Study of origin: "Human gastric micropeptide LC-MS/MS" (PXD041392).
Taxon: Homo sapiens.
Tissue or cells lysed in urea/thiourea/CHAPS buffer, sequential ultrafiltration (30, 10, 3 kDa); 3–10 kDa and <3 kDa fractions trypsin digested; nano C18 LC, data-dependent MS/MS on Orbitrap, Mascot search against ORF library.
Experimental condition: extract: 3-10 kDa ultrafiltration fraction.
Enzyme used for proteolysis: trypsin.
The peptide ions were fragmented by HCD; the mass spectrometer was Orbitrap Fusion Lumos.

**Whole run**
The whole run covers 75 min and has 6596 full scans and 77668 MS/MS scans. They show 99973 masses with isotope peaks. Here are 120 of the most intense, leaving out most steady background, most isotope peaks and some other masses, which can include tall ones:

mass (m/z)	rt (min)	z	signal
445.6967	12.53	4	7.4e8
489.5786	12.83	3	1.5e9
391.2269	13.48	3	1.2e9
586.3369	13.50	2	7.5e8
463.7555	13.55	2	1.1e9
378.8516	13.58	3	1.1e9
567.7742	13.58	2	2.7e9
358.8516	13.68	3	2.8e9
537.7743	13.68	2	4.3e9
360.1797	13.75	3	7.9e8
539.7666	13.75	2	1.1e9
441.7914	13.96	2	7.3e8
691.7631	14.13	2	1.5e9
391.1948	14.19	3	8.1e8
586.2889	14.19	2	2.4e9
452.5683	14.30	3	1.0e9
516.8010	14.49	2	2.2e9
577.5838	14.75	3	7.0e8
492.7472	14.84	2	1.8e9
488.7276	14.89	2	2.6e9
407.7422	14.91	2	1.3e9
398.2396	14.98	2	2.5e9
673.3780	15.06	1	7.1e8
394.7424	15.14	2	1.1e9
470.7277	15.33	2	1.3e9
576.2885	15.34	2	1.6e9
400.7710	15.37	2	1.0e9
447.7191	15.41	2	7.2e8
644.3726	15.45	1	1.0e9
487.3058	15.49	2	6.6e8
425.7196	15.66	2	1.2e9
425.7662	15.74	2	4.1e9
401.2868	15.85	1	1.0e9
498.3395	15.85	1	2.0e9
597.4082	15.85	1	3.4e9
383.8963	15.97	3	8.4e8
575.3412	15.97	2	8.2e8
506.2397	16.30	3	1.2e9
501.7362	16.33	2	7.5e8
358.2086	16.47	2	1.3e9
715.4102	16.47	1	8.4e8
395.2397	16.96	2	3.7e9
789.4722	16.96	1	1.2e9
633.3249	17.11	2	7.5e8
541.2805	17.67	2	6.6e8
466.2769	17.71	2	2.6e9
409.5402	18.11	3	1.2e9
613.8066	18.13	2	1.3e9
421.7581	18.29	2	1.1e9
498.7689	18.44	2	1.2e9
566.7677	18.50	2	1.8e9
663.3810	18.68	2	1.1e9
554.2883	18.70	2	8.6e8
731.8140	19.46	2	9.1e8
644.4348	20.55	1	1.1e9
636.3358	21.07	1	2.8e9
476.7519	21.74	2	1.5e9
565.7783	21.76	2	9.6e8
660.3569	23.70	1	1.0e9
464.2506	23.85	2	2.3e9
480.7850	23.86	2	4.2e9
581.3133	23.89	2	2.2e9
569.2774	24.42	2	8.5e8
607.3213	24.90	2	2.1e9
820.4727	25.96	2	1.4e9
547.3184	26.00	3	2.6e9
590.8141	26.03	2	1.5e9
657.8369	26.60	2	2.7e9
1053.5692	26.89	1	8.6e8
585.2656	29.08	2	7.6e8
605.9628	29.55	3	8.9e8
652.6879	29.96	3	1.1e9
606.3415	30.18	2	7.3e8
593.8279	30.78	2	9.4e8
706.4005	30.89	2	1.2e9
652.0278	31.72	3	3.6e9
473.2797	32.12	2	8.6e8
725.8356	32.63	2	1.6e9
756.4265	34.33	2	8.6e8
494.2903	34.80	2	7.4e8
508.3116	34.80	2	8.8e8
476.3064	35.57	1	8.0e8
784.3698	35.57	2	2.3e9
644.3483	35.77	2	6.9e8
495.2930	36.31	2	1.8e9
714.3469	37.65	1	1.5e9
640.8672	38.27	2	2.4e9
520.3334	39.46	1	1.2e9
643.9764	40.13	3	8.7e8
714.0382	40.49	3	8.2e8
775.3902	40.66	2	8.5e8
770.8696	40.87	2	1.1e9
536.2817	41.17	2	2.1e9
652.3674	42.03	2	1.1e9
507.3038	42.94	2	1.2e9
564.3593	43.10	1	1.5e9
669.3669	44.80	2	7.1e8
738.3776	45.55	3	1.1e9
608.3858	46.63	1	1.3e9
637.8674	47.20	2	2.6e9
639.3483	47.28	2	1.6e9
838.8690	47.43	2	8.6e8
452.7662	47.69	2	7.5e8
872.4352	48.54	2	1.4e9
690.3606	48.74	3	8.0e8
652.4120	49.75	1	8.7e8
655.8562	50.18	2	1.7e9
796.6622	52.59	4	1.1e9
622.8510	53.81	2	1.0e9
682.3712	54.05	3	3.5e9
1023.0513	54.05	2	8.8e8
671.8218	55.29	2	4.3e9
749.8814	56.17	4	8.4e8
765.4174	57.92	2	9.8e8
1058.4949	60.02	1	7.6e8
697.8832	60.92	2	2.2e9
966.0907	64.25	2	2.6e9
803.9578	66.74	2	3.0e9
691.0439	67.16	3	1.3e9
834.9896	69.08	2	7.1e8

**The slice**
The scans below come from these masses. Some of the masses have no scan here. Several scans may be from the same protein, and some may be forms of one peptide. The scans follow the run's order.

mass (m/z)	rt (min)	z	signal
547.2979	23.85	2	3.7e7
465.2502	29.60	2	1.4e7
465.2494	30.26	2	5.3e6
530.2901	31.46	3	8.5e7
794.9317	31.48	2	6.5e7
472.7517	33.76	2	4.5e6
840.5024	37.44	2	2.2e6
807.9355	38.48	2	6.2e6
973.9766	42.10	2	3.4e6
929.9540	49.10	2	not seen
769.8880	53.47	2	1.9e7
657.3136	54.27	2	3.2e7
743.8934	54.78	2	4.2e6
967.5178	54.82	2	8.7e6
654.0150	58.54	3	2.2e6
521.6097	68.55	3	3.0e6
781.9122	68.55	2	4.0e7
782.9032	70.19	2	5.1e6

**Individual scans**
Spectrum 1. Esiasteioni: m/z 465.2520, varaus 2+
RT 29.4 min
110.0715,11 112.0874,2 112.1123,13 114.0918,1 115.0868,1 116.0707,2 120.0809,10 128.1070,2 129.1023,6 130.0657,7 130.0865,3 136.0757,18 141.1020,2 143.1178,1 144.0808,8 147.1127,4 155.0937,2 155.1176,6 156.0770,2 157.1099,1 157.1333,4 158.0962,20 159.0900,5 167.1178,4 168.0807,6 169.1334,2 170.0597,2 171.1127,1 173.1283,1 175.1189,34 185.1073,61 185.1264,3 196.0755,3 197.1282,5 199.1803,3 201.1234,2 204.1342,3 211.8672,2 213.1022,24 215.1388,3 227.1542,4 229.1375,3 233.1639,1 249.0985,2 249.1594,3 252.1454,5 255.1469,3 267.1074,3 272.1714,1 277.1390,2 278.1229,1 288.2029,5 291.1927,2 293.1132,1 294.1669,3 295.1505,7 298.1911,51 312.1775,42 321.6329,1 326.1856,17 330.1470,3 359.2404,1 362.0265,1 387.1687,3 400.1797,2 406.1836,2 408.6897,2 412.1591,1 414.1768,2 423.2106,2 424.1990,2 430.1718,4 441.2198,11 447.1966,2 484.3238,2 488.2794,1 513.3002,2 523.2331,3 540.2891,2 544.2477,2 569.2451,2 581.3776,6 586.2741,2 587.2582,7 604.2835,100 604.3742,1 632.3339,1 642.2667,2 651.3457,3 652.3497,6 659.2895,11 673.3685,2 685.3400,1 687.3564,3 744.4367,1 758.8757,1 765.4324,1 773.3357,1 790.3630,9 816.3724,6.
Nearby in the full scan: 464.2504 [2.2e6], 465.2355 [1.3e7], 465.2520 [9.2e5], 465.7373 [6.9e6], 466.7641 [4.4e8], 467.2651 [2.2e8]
Fragment assignments: no assignments
Possible peptides: no confident match

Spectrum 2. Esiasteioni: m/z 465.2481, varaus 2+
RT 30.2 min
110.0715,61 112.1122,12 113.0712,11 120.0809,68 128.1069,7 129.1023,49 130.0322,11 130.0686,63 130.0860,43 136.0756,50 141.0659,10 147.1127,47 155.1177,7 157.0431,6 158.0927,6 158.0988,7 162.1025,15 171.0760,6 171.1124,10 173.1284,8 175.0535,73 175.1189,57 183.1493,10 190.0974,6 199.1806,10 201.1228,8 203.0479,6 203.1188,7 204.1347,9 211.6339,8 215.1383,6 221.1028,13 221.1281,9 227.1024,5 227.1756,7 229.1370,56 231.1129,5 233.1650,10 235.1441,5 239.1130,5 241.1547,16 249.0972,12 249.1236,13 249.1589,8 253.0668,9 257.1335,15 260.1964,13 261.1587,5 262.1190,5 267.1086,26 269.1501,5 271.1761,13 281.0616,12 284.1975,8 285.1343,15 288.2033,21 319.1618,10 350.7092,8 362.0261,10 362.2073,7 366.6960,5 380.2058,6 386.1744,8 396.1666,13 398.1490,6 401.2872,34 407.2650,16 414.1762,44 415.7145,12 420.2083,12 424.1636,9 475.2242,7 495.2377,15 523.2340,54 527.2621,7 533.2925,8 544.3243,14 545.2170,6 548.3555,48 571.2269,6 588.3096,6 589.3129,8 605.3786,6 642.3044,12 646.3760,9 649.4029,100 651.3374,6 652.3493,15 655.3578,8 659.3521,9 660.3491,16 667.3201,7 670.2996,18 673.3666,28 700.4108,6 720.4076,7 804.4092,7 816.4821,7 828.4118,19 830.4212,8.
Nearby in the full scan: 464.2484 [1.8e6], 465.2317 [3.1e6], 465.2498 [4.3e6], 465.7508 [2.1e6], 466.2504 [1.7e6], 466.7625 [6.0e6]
Fragment assignments:
  147.1127 y1
  260.1964 y2
  407.2650 y3
  544.3243 y4
  673.3666 y5
  804.4092 y6
  257.1335 b2
  386.1744 b3
  523.2340 b4
  262.1190 b4^2
  670.2996 b5
  129.1023 y1-H2O
  130.0860 y1-NH3
  655.3578 y5-H2O
  229.1370 a2
  495.2377 a4
  642.3044 a5
  396.1666 int(EHF-H2O)
  398.1490 int(MEH)
  414.1762 int(EHF)
  527.2621 int(EHFI)
  545.2170 int(MEHF)
  110.0715 H immonium
  120.0809 F immonium
Possible peptides:
1. [+26.0157]-VMEHFIK, probability 75%
2. other, probability 25%
Source protein: Endoplasmic reticulum chaperone BiP (HSPA5, P11021), if the peptide is right

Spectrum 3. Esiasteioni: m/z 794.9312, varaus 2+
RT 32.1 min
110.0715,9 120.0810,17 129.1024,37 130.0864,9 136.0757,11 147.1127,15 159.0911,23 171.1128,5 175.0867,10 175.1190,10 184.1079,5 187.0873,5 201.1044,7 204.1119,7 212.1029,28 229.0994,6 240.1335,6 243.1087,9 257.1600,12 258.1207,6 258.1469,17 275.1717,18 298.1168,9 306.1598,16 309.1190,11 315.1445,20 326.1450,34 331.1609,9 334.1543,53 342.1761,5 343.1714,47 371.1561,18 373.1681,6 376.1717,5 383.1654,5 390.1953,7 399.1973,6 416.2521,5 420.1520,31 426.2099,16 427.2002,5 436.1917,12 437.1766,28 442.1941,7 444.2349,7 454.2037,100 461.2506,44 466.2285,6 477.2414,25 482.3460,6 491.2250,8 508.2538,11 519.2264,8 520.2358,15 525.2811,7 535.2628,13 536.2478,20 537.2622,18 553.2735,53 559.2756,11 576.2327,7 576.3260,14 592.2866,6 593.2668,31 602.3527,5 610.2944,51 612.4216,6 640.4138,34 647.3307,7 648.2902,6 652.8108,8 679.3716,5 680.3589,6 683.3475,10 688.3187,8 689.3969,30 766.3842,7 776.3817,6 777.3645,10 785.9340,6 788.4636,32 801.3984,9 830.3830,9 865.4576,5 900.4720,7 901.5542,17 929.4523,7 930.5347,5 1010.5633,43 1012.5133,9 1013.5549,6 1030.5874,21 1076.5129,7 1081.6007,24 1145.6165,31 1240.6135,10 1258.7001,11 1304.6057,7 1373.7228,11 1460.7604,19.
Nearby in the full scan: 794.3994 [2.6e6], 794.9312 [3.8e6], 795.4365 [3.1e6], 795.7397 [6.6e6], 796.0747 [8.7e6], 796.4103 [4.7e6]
Fragment assignments:
  175.1190 y1
  477.2414 y5
  689.3969 y7
  788.4636 y8
  901.5542 y9
  1030.5874 y10
  1145.6165 y11
  1258.7001 y12
  1373.7228 y13
  1460.7604 y14
  331.1609 b3
  559.2756 b5
  688.3187 b6
  801.3984 b7
  900.4720 b8
  1013.5549 b9
  576.3260 b11-H2O^2
  785.9340 prec-H2O^2
Possible peptides:
1. KSDIDEIVLVGGSTR, probability 99%
Source protein: Endoplasmic reticulum chaperone BiP (HSPA5, P11021)

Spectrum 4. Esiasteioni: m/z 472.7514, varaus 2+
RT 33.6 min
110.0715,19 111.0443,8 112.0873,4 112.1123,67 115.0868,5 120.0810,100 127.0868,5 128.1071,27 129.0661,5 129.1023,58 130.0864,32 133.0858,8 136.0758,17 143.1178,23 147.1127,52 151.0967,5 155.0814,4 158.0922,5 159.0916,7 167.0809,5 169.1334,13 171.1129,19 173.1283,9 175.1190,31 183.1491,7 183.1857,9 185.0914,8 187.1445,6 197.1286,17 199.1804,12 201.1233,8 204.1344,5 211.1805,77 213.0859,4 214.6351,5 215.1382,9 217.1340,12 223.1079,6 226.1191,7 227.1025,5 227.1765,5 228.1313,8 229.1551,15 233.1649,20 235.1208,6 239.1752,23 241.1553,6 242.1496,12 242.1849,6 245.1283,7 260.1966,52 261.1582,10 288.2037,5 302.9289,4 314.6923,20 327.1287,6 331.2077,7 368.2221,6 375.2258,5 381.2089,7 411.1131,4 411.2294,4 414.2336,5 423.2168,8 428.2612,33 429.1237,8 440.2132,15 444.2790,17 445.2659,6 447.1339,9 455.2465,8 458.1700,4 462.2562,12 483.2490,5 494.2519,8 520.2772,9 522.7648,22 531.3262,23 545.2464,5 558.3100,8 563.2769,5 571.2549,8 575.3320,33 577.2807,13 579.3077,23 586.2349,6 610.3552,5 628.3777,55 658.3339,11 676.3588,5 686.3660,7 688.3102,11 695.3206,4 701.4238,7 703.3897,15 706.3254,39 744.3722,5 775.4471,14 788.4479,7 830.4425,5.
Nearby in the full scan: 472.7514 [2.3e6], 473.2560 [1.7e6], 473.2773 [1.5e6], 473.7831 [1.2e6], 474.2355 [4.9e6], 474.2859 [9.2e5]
Fragment assignments:
  147.1127 y1
  260.1966 y2
  375.2258 y3
  462.2562 y4
  577.2807 y5
  706.3254 y6
  239.1752 b2
  368.2221 b3
  483.2490 b4
  129.1023 y1-H2O
  130.0864 y1-NH3
  242.1849 y2-H2O
  688.3102 y6-H2O
  211.1805 a2
  455.2465 a4
  447.1339 int(EDSD)
Possible peptides:
1. [+26.0157]-VLEDSDLK, probability 80%
2. other, probability 20%
Source protein: Endoplasmic reticulum chaperone BiP (HSPA5, P11021), if the peptide is right

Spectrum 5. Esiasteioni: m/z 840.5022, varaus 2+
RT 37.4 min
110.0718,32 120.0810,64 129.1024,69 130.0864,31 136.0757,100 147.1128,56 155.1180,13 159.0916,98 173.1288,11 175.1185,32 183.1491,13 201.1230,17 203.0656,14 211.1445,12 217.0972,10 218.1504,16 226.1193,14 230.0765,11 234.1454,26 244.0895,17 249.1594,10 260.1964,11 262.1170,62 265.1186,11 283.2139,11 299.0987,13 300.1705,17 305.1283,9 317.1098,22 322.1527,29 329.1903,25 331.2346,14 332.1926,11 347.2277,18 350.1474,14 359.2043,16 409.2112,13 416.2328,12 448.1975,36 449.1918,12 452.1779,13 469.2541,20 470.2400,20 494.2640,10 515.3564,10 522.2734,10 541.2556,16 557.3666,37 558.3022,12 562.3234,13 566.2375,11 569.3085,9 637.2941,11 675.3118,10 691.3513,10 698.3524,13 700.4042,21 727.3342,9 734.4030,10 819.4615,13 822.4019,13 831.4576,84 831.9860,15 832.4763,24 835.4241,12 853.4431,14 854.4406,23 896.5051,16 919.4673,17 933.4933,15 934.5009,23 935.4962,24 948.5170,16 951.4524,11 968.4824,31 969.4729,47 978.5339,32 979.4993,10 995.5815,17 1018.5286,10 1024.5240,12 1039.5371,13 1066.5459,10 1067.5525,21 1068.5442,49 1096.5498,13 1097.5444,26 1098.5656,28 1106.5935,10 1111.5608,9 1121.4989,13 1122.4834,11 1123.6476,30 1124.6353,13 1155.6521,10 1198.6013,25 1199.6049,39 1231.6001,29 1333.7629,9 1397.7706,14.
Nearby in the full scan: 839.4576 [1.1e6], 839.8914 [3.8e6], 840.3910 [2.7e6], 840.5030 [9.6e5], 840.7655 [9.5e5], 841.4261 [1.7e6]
Fragment assignments: no assignments
Possible peptides: no peptide assigned

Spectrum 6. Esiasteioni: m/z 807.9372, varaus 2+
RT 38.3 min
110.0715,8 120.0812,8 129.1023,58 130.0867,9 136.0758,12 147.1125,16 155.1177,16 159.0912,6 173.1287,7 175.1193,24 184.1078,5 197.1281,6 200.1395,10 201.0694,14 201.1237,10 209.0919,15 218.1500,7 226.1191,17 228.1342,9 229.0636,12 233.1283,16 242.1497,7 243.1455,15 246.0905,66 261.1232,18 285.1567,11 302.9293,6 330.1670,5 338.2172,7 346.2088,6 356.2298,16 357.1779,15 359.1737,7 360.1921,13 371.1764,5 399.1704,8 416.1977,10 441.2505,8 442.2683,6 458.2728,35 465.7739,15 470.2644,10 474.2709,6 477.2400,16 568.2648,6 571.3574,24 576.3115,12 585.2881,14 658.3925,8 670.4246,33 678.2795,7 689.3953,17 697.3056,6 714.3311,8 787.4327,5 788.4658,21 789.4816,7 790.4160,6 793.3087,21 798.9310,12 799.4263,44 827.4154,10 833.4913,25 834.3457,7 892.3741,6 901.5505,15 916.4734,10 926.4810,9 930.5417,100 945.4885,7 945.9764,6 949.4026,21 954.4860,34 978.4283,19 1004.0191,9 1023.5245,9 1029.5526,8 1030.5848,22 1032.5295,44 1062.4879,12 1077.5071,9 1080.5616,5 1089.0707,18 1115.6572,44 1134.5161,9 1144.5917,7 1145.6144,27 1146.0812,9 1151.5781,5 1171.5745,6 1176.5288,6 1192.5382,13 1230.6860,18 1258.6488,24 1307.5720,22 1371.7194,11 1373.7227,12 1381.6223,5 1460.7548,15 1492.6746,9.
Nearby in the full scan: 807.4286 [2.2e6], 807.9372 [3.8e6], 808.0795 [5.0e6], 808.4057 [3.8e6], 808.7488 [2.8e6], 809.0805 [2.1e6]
Relative to scan 3, the neutral mass is about 26.01 Da heavier. Shared peaks include that scan's y5, y7, y8, y9, y10, y11, y13 and y14. Shifted by that mass: that scan's b3 to 357.1779, b5 to 585.2881, b6 to 714.3311, b7 to 827.4154, b8 to 926.4810.
Fragment assignments:
  175.1193 y1
  477.2400 y5
  576.3115 y6
  689.3953 y7
  788.4658 y8
  901.5505 y9
  1030.5848 y10
  1145.6144 y11
  1373.7227 y13
  1460.7548 y14
  155.1177 b1
  242.1497 b2
  357.1779 b3
  470.2644 b4
  585.2881 b5
  714.3311 b6
  827.4154 b7
  926.4810 b8
  442.2683 y9-H2O^2
  568.2648 b5-NH3
  697.3056 b6-NH3
  798.9310 prec-H2O^2
  799.4263 prec-NH3^2
Possible peptides:
1. [+26.0157]-KSDIDEIVLVGGSTR, probability 85%
2. other, probability 15%
Source protein: Endoplasmic reticulum chaperone BiP (HSPA5, P11021)

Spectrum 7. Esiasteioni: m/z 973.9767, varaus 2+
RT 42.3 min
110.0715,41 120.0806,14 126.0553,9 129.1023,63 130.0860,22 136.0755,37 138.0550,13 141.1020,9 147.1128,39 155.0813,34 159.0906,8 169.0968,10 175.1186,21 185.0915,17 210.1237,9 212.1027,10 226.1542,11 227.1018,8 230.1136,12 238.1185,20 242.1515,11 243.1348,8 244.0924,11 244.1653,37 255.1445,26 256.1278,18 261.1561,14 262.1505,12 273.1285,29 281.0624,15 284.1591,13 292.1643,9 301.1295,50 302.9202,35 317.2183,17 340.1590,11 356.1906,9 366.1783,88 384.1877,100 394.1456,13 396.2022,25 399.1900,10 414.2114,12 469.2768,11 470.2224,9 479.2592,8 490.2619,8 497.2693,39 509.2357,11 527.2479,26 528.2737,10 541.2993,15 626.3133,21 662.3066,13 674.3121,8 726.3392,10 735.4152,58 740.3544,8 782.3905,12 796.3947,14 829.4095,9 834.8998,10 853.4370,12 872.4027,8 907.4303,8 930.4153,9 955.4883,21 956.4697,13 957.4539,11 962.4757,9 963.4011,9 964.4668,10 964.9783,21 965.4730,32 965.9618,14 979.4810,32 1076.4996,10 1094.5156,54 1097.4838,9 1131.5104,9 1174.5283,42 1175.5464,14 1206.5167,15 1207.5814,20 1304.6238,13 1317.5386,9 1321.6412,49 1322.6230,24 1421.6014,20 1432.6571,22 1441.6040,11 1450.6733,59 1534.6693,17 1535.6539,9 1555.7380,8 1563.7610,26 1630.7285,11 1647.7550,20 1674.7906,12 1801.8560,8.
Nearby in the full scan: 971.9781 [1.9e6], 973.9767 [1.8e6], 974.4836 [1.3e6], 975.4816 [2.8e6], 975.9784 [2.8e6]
Fragment assignments:
  147.1128 y1
  317.2183 y3
  735.4152 y6
  979.4810 y8
  1094.5156 y9
  1207.5814 y10
  1321.6412 y11
  1450.6733 y12
  1563.7610 y13
  782.3905 y13^2
  155.0813 b2
  256.1278 b3
  384.1877 b4
  497.2693 b5
  626.3133 b6
  740.3544 b7
  853.4370 b8
  1630.7285 b14
  129.1023 y1-H2O
  130.0860 y1-NH3
  1076.4996 y9-H2O
  1304.6238 y11-NH3
  1432.6571 y12-H2O
  1674.7906 y14-NH3
  238.1185 b3-H2O
  366.1783 b4-H2O
  479.2592 b5-H2O
  356.1906 a4
  469.2768 a5
  964.9783 prec-H2O^2
  965.4730 prec-NH3^2
  212.1027 int(TQ-H2O)
  230.1136 int(TQ)
  242.1515 int(QI)
  243.1348 int(IE)
  244.0924 int(EN)
  120.0806 F immonium
Possible peptides:
1. [+26.0157]-AGTQIENIDEDFRDGLK, probability 90%
Source protein: Alpha-actinin-4 (ACTN4, O43707)

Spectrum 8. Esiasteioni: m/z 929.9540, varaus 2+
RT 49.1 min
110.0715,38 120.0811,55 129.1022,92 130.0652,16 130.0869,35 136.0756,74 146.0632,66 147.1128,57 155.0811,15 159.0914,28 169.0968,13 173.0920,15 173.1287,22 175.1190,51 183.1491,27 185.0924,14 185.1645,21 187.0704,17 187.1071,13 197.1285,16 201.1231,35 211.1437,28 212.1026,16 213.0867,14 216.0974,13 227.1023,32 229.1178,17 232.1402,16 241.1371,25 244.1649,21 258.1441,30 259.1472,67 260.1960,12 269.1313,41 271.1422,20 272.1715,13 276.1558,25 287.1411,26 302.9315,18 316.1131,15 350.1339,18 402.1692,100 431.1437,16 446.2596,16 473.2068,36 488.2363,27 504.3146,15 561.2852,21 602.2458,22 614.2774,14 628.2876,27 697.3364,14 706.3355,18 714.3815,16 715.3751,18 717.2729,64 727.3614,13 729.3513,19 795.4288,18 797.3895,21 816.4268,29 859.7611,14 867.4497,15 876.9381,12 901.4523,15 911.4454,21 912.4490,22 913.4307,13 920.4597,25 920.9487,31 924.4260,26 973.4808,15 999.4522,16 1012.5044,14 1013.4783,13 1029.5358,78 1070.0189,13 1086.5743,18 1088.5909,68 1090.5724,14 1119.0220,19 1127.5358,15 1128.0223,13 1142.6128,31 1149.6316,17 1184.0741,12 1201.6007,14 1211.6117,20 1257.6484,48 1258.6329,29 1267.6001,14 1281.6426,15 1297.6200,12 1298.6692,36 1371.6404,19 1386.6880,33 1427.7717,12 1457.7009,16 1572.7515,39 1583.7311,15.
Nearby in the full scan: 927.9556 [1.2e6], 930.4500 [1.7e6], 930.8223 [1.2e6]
Fragment assignments:
  147.1128 y1
  276.1558 y2
  488.2363 y4
  715.3751 y6
  816.4268 y7
  1029.5358 y9
  1142.6128 y10
  1257.6484 y11
  1386.6880 y12
  1457.7009 y13
  729.3513 y13^2
  1572.7515 y14
  287.1411 b2
  402.1692 b3
  473.2068 b4
  602.2458 b5
  717.2729 b6
  1371.6404 b12
  1583.7311 b14
  129.1022 y1-H2O
  130.0869 y1-NH3
  258.1441 y2-H2O
  912.4490 y8-H2O
  913.4307 y8-NH3
  1012.5044 y9-NH3
  269.1313 b2-H2O
  146.0632 a1
  259.1472 a2
  920.9487 prec-H2O^2
  316.1131 int(DAE)
  431.1437 int(DAED)
Possible peptides:
1. [+26.0157]-M[+15.9949]LDAEDIVNTARPDEK, probability 90%
Source protein: Alpha-actinin-4 (ACTN4, O43707)

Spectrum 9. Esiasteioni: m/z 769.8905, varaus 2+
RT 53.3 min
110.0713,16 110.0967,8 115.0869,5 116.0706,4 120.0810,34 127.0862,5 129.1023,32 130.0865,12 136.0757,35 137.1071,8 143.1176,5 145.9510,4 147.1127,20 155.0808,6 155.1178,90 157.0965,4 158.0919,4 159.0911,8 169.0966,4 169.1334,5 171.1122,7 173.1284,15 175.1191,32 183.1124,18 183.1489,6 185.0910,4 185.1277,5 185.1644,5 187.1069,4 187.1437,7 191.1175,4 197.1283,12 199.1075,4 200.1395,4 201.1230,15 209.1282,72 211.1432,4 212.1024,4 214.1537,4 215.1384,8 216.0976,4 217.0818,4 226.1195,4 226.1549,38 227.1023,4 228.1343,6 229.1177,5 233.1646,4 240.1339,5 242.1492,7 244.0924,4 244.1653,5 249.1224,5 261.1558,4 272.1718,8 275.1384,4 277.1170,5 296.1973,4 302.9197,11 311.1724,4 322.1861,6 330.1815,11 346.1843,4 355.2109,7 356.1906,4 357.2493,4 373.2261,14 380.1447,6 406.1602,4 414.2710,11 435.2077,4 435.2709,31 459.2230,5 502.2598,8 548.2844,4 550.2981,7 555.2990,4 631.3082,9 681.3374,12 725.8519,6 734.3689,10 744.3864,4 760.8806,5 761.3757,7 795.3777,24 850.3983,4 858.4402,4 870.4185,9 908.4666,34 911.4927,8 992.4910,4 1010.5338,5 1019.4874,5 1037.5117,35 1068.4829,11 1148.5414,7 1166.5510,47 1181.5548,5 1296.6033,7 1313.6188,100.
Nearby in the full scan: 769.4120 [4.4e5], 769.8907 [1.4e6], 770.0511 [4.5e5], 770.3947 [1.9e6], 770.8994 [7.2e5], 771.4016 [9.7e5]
Fragment assignments:
  175.1191 y1
  322.1861 y2
  435.2709 y3
  550.2981 y4
  681.3374 y5
  795.3777 y6
  908.4666 y7
  1037.5117 y8
  1166.5510 y9
  1313.6188 y10
  226.1549 b2
  373.2261 b3
  631.3082 b5
  744.3864 b6
  858.4402 b7
  158.0919 y1-NH3
  1019.4874 y8-H2O
  1148.5414 y9-H2O
  1296.6033 y10-NH3
  209.1282 b2-NH3
  355.2109 b3-H2O
  760.8806 prec-H2O^2
  761.3757 prec-NH3^2
  200.1395 int(LN-CO)
  201.1230 int(DL-CO)
  228.1343 int(LN)
  229.1177 int(DL)
  249.1224 int(FE-CO)
  277.1170 int(FE)
  406.1602 int(FEE)
  120.0810 F immonium
Possible peptides:
1. [+26.0157]-AKFEELNMDLFR, probability 80%
2. other, probability 20%
Source protein: Endoplasmic reticulum chaperone BiP (HSPA5, P11021), if the peptide is right

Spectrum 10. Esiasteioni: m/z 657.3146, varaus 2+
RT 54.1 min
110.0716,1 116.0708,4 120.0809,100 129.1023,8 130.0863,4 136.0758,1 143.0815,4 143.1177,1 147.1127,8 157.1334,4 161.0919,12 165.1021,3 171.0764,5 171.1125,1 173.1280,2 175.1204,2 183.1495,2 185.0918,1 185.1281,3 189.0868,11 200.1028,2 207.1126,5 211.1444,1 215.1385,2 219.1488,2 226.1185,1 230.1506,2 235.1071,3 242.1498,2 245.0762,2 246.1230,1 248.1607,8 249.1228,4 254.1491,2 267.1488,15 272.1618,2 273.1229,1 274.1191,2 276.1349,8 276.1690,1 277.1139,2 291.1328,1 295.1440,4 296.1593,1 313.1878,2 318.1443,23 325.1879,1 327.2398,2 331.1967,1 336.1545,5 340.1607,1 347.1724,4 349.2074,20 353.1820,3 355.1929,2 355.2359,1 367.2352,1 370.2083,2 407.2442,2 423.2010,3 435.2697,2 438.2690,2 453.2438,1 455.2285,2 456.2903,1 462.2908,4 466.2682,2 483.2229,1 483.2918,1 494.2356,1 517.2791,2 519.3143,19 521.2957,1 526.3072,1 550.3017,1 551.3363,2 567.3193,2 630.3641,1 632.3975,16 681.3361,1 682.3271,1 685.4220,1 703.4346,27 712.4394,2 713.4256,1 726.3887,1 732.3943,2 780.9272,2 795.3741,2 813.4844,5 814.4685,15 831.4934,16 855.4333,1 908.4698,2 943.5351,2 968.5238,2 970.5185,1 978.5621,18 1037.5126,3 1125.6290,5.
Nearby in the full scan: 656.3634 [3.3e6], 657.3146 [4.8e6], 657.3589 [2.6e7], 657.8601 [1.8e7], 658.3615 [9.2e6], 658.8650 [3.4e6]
Fragment assignments:
  175.1204 y1
  435.2697 y3
  550.3017 y4
  681.3361 y5
  795.3741 y6
  908.4698 y7
  1037.5126 y8
  277.1139 b2
  249.1228 a2
  120.0809 F immonium
Possible peptides:
1. FEELNMDLFR, probability 99%
Source protein: Endoplasmic reticulum chaperone BiP (HSPA5, P11021)
Further peaks fit a co-eluting peptide: TSFFQALGITTK (2+), giving y1 147.1127, b2 189.0868, y2 248.1607, b3 336.1545, y3 349.2074, y4 462.2908, b4 483.2229, y5 519.3143, y6 632.3975, y7 703.4346, y8 831.4934, y9 978.5621, y10 1125.6290

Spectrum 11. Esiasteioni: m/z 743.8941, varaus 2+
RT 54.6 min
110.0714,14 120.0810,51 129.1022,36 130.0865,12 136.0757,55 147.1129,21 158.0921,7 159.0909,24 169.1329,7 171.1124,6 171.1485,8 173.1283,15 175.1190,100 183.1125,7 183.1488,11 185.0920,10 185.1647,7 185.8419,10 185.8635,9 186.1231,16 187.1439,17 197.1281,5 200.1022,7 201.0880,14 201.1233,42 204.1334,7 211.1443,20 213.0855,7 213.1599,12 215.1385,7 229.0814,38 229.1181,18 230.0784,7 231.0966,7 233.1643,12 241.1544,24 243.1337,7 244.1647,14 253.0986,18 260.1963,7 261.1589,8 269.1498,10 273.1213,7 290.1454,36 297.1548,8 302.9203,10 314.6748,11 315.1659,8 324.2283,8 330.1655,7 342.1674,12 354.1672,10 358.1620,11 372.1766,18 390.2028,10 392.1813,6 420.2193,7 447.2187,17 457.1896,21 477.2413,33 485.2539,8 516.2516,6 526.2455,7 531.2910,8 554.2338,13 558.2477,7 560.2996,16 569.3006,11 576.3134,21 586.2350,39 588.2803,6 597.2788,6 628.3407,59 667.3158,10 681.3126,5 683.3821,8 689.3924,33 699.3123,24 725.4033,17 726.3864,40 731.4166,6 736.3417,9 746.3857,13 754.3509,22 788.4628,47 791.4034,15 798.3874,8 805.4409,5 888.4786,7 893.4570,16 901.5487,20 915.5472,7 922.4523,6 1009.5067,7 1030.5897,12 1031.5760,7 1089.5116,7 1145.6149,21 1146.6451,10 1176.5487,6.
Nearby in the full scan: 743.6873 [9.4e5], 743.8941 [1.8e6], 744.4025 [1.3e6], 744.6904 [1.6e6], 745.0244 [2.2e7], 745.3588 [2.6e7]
Against scan 6, the neutral mass is about 128.09 Da lighter. Recurring here: scan 6's y1, y5, y6, y7, y8, y9, y10 and y11. Shifted by that mass: scan 6's b6 to 586.2350 (b5 here), b7 to 699.3123 (b6 here), b8 to 798.3874 (b7 here).
Fragment assignments:
  175.1190 y1
  420.2193 y4
  477.2413 y5
  576.3134 y6
  689.3924 y7
  788.4628 y8
  901.5487 y9
  1030.5897 y10
  1145.6149 y11
  229.0814 b2
  342.1674 b3
  457.1896 b4
  586.2350 b5
  699.3123 b6
  798.3874 b7
  158.0921 y1-NH3
  681.3126 b6-H2O
  893.4570 b8-H2O
  201.0880 a2
  358.1620 int(IDE)
Possible peptides:
1. [+26.0157]-SDIDEIVLVGGSTR, probability 90%
Source protein: Endoplasmic reticulum chaperone BiP (HSPA5, P11021)

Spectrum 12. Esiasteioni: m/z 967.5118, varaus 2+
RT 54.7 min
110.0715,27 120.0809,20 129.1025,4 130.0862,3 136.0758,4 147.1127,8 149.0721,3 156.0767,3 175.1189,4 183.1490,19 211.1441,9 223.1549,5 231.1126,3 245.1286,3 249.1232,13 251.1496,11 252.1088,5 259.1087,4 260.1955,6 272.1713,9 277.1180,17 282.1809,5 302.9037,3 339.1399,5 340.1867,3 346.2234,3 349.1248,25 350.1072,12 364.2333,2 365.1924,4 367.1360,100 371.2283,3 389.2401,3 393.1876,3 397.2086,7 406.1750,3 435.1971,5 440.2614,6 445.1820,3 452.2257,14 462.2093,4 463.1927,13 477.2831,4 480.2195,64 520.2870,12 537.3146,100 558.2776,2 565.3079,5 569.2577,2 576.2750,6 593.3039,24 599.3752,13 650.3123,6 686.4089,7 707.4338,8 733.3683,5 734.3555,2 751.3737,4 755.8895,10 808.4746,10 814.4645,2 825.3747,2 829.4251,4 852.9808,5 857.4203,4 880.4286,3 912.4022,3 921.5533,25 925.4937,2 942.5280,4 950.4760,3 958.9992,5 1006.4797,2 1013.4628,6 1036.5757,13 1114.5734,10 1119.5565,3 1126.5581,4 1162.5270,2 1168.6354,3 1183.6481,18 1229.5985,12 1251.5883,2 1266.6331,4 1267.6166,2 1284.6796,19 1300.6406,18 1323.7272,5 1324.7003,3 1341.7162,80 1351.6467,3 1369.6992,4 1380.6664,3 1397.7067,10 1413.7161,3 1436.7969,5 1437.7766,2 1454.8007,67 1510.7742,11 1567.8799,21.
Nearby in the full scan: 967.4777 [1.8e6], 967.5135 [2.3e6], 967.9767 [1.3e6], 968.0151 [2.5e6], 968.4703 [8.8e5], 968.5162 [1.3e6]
Fragment assignments:
  175.1189 y1
  272.1713 y2
  440.2614 y4
  537.3146 y5
  808.4746 y8
  921.5533 y9
  1036.5757 y10
  1183.6481 y11
  1341.7162 y13
  1454.8007 y14
  1567.8799 y15
  852.9808 y16^2
  367.1360 b3
  480.2195 b4
  593.3039 b5
  751.3737 b7
  1013.4628 b9
  1126.5581 b10
  1397.7067 b13
  520.2870 y5-NH3
  1324.7003 y13-NH3
  1436.7969 y14-H2O
  1437.7766 y14-NH3
  349.1248 b3-H2O
  350.1072 b3-NH3
  462.2093 b4-H2O
  463.1927 b4-NH3
  576.2750 b5-NH3
  733.3683 b7-H2O
  880.4286 b8-H2O
  339.1399 a3
  452.2257 a4
  565.3079 a5
  958.9992 prec-NH3^2
  183.1490 int(IP-CO)
  211.1441 int(IP)
  223.1549 int(HL-CO)
  231.1126 int(TF-H2O)
  249.1232 int(TF)
  251.1496 int(HL)
  252.1088 int(NH)
  364.2333 int(HLL)
  365.1924 int(NHL)
  110.0715 H immonium
  120.0809 F immonium
Possible peptides:
1. DNHLLGTFDLTGIPPAPR, probability 99%
Source protein: Endoplasmic reticulum chaperone BiP (HSPA5, P11021)

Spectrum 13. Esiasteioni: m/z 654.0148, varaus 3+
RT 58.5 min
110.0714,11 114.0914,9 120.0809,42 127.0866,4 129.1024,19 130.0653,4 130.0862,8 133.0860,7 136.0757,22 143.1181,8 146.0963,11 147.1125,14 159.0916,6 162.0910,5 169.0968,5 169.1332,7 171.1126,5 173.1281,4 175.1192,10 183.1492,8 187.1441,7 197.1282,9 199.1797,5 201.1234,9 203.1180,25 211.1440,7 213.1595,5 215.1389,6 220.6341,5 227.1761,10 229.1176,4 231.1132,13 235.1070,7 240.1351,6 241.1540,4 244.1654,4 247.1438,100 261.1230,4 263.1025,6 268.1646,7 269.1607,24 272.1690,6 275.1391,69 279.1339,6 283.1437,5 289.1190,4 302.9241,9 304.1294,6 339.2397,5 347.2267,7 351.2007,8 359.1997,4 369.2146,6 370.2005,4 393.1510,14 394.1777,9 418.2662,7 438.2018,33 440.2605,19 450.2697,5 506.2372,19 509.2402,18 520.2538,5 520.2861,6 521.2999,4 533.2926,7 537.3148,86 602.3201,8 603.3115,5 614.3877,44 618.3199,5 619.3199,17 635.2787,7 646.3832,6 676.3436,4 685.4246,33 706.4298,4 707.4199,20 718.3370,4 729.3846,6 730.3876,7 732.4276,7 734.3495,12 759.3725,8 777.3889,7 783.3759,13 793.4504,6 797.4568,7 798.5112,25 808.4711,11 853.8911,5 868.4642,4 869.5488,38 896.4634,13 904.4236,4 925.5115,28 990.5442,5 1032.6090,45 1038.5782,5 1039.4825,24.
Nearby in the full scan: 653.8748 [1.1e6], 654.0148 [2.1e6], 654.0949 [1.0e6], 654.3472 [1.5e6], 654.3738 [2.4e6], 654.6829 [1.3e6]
Relative to scan 12, this peptide measures about 26.01 Da heavier. The peaks in common include that scan's y1, y2, y4, y5 and y8. Shifted by that mass: scan 12's b3 to 393.1510, b4 to 506.2372, b5 to 619.3199, b7 to 777.3889, b9 to 1039.4825.
Fragment assignments:
  175.1192 y1
  272.1690 y2
  440.2605 y4
  220.6341 y4^2
  537.3148 y5
  269.1607 y5^2
  707.4199 y7
  808.4711 y8
  393.1510 b3
  506.2372 b4
  619.3199 b5
  676.3436 b6
  777.3889 b7
  1039.4825 b9
  520.2861 y5-NH3
  759.3725 b7-H2O
  268.1646 int(GIP)
  369.2146 int(TGIP)
  110.0714 H immonium
  120.0809 F immonium
Possible peptides:
1. [+26.0157]-DNHLLGTFDLTGIPPAPR, probability 65%
2. other, probability 35%
Source protein: Endoplasmic reticulum chaperone BiP (HSPA5, P11021), if the peptide is right

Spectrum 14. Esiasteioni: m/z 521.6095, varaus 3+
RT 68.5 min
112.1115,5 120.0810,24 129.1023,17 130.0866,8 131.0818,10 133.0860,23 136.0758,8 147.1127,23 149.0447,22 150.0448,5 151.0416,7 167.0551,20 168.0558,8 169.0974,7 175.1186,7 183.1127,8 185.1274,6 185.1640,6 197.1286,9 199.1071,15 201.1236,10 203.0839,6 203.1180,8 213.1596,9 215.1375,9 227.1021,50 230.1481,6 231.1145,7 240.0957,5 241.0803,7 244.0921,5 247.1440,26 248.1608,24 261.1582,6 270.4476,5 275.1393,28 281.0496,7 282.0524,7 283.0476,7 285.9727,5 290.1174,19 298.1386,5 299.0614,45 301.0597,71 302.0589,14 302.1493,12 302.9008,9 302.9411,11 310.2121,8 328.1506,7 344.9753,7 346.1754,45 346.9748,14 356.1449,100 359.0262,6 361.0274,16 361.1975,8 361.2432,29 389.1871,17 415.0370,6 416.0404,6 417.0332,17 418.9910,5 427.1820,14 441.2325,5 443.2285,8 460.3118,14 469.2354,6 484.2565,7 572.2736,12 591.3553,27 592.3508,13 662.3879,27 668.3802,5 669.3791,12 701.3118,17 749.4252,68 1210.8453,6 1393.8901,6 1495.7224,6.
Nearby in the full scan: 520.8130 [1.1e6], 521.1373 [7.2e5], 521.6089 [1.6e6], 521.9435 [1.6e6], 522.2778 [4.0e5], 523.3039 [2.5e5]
Fragment assignments:
  147.1127 y1
  248.1608 y2
  361.2432 y3
  460.3118 y4
  591.3553 y5
  662.3879 y6
  749.4252 y7
  275.1393 b2
  346.1754 b3
  443.2285 b4
  572.2736 b5
  701.3118 b6
  129.1023 y1-H2O
  130.0866 y1-NH3
  230.1481 y2-H2O
  247.1440 a2
  290.1174 int(SAM)
  298.1386 int(APE)
  356.1449 int(PEE)
  389.1871 int(SAMV)
  427.1820 int(APEE)
  120.0810 F immonium
Possible peptides:
1. [+26.0157]-TFAPEEISAMVLTK, probability 90%
Source protein: Endoplasmic reticulum chaperone BiP (HSPA5, P11021)

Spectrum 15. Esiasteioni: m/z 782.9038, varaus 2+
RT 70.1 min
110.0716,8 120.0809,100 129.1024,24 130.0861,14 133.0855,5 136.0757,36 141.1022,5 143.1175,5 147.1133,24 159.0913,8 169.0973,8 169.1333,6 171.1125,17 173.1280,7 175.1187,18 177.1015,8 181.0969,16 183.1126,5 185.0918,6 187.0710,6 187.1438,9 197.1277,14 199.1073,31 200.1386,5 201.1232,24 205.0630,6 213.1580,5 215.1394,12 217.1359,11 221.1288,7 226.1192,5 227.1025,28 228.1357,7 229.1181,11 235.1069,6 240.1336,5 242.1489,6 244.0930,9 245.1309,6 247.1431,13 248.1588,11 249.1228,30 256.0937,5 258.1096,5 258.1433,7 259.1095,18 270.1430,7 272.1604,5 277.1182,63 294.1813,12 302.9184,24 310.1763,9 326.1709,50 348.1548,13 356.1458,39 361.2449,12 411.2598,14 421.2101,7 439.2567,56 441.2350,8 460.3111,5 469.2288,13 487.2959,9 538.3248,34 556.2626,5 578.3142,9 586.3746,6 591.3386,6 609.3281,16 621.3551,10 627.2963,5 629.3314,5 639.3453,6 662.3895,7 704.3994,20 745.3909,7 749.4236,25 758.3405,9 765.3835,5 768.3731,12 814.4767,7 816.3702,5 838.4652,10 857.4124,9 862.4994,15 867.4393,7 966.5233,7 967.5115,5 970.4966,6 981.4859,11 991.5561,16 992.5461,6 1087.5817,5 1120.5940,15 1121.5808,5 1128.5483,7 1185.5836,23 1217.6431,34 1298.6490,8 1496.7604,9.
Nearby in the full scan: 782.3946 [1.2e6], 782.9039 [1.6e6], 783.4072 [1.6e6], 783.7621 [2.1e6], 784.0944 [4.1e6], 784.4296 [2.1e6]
Relative to scan 14, this peptide measures about 1.99 Da heavier. Recurring here: scan 14's y1, y2, y3, y4, y6 and y7. Moved by the same mass: that scan's b2 to 277.1182, b3 to 348.1548.
Fragment assignments:
  147.1133 y1
  248.1588 y2
  361.2449 y3
  460.3111 y4
  662.3895 y6
  749.4236 y7
  862.4994 y8
  991.5561 y9
  1120.5940 y10
  1217.6431 y11
  609.3281 y11^2
  277.1182 b2
  348.1548 b3
  816.3702 b7
  129.1024 y1-H2O
  130.0861 y1-NH3
  259.1095 b2-H2O
  249.1228 a2
  272.1604 int(ISA)
  356.1458 int(PEE)
  469.2288 int(PEEI)
  556.2626 int(PEEIS)
  627.2963 int(PEEISA)
  120.0809 F immonium
Possible peptides:
1. [+27.9949]-TFAPEEISAMVLTK, probability 60%
2. T[+27.9949]FAPEEISAMVLTK, probability 25%
3. other, probability 15%
Localization is not certain.
Source protein: Endoplasmic reticulum chaperone BiP (HSPA5, P11021)

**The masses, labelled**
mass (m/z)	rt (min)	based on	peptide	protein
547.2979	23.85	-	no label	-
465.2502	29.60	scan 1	no label	-
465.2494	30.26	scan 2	[+26.0157]-VMEHFIK (uncertain)	HSPA5, if the peptide is right
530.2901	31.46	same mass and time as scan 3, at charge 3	KSDIDEIVLVGGSTR	HSPA5
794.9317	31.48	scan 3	KSDIDEIVLVGGSTR	HSPA5
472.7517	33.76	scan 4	[+26.0157]-VLEDSDLK (uncertain)	HSPA5, if the peptide is right
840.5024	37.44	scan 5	no label	-
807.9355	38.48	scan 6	[+26.0157]-KSDIDEIVLVGGSTR	HSPA5
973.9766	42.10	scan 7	[+26.0157]-AGTQIENIDEDFRDGLK	ACTN4
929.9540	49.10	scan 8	[+26.0157]-M[+15.9949]LDAEDIVNTARPDEK	ACTN4
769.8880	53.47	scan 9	[+26.0157]-AKFEELNMDLFR (uncertain)	HSPA5, if the peptide is right
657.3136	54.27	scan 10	FEELNMDLFR	HSPA5
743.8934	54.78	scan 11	[+26.0157]-SDIDEIVLVGGSTR	HSPA5
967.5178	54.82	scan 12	DNHLLGTFDLTGIPPAPR	HSPA5
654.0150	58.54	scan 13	[+26.0157]-DNHLLGTFDLTGIPPAPR (uncertain)	HSPA5, if the peptide is right
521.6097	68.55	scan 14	[+26.0157]-TFAPEEISAMVLTK	HSPA5
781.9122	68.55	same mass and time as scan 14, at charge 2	[+26.0157]-TFAPEEISAMVLTK	HSPA5
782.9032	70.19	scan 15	[+27.9949]-TFAPEEISAMVLTK (site uncertain)	HSPA5

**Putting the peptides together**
- Scans 3, 6, 10, 11, 12, 14 and 15: 5 peptides of Endoplasmic reticulum chaperone BiP (HSPA5, P11021). These scans cover residues 139-152, 327-336, 353-367 and 475-492 of its 654 residues. Scans 2, 4, 9 and 13 may belong here too.
- Scans 7 and 8: 2 peptides of Alpha-actinin-4 (ACTN4, O43707). These scans cover residues 67-83 and 240-255 of its 911 residues.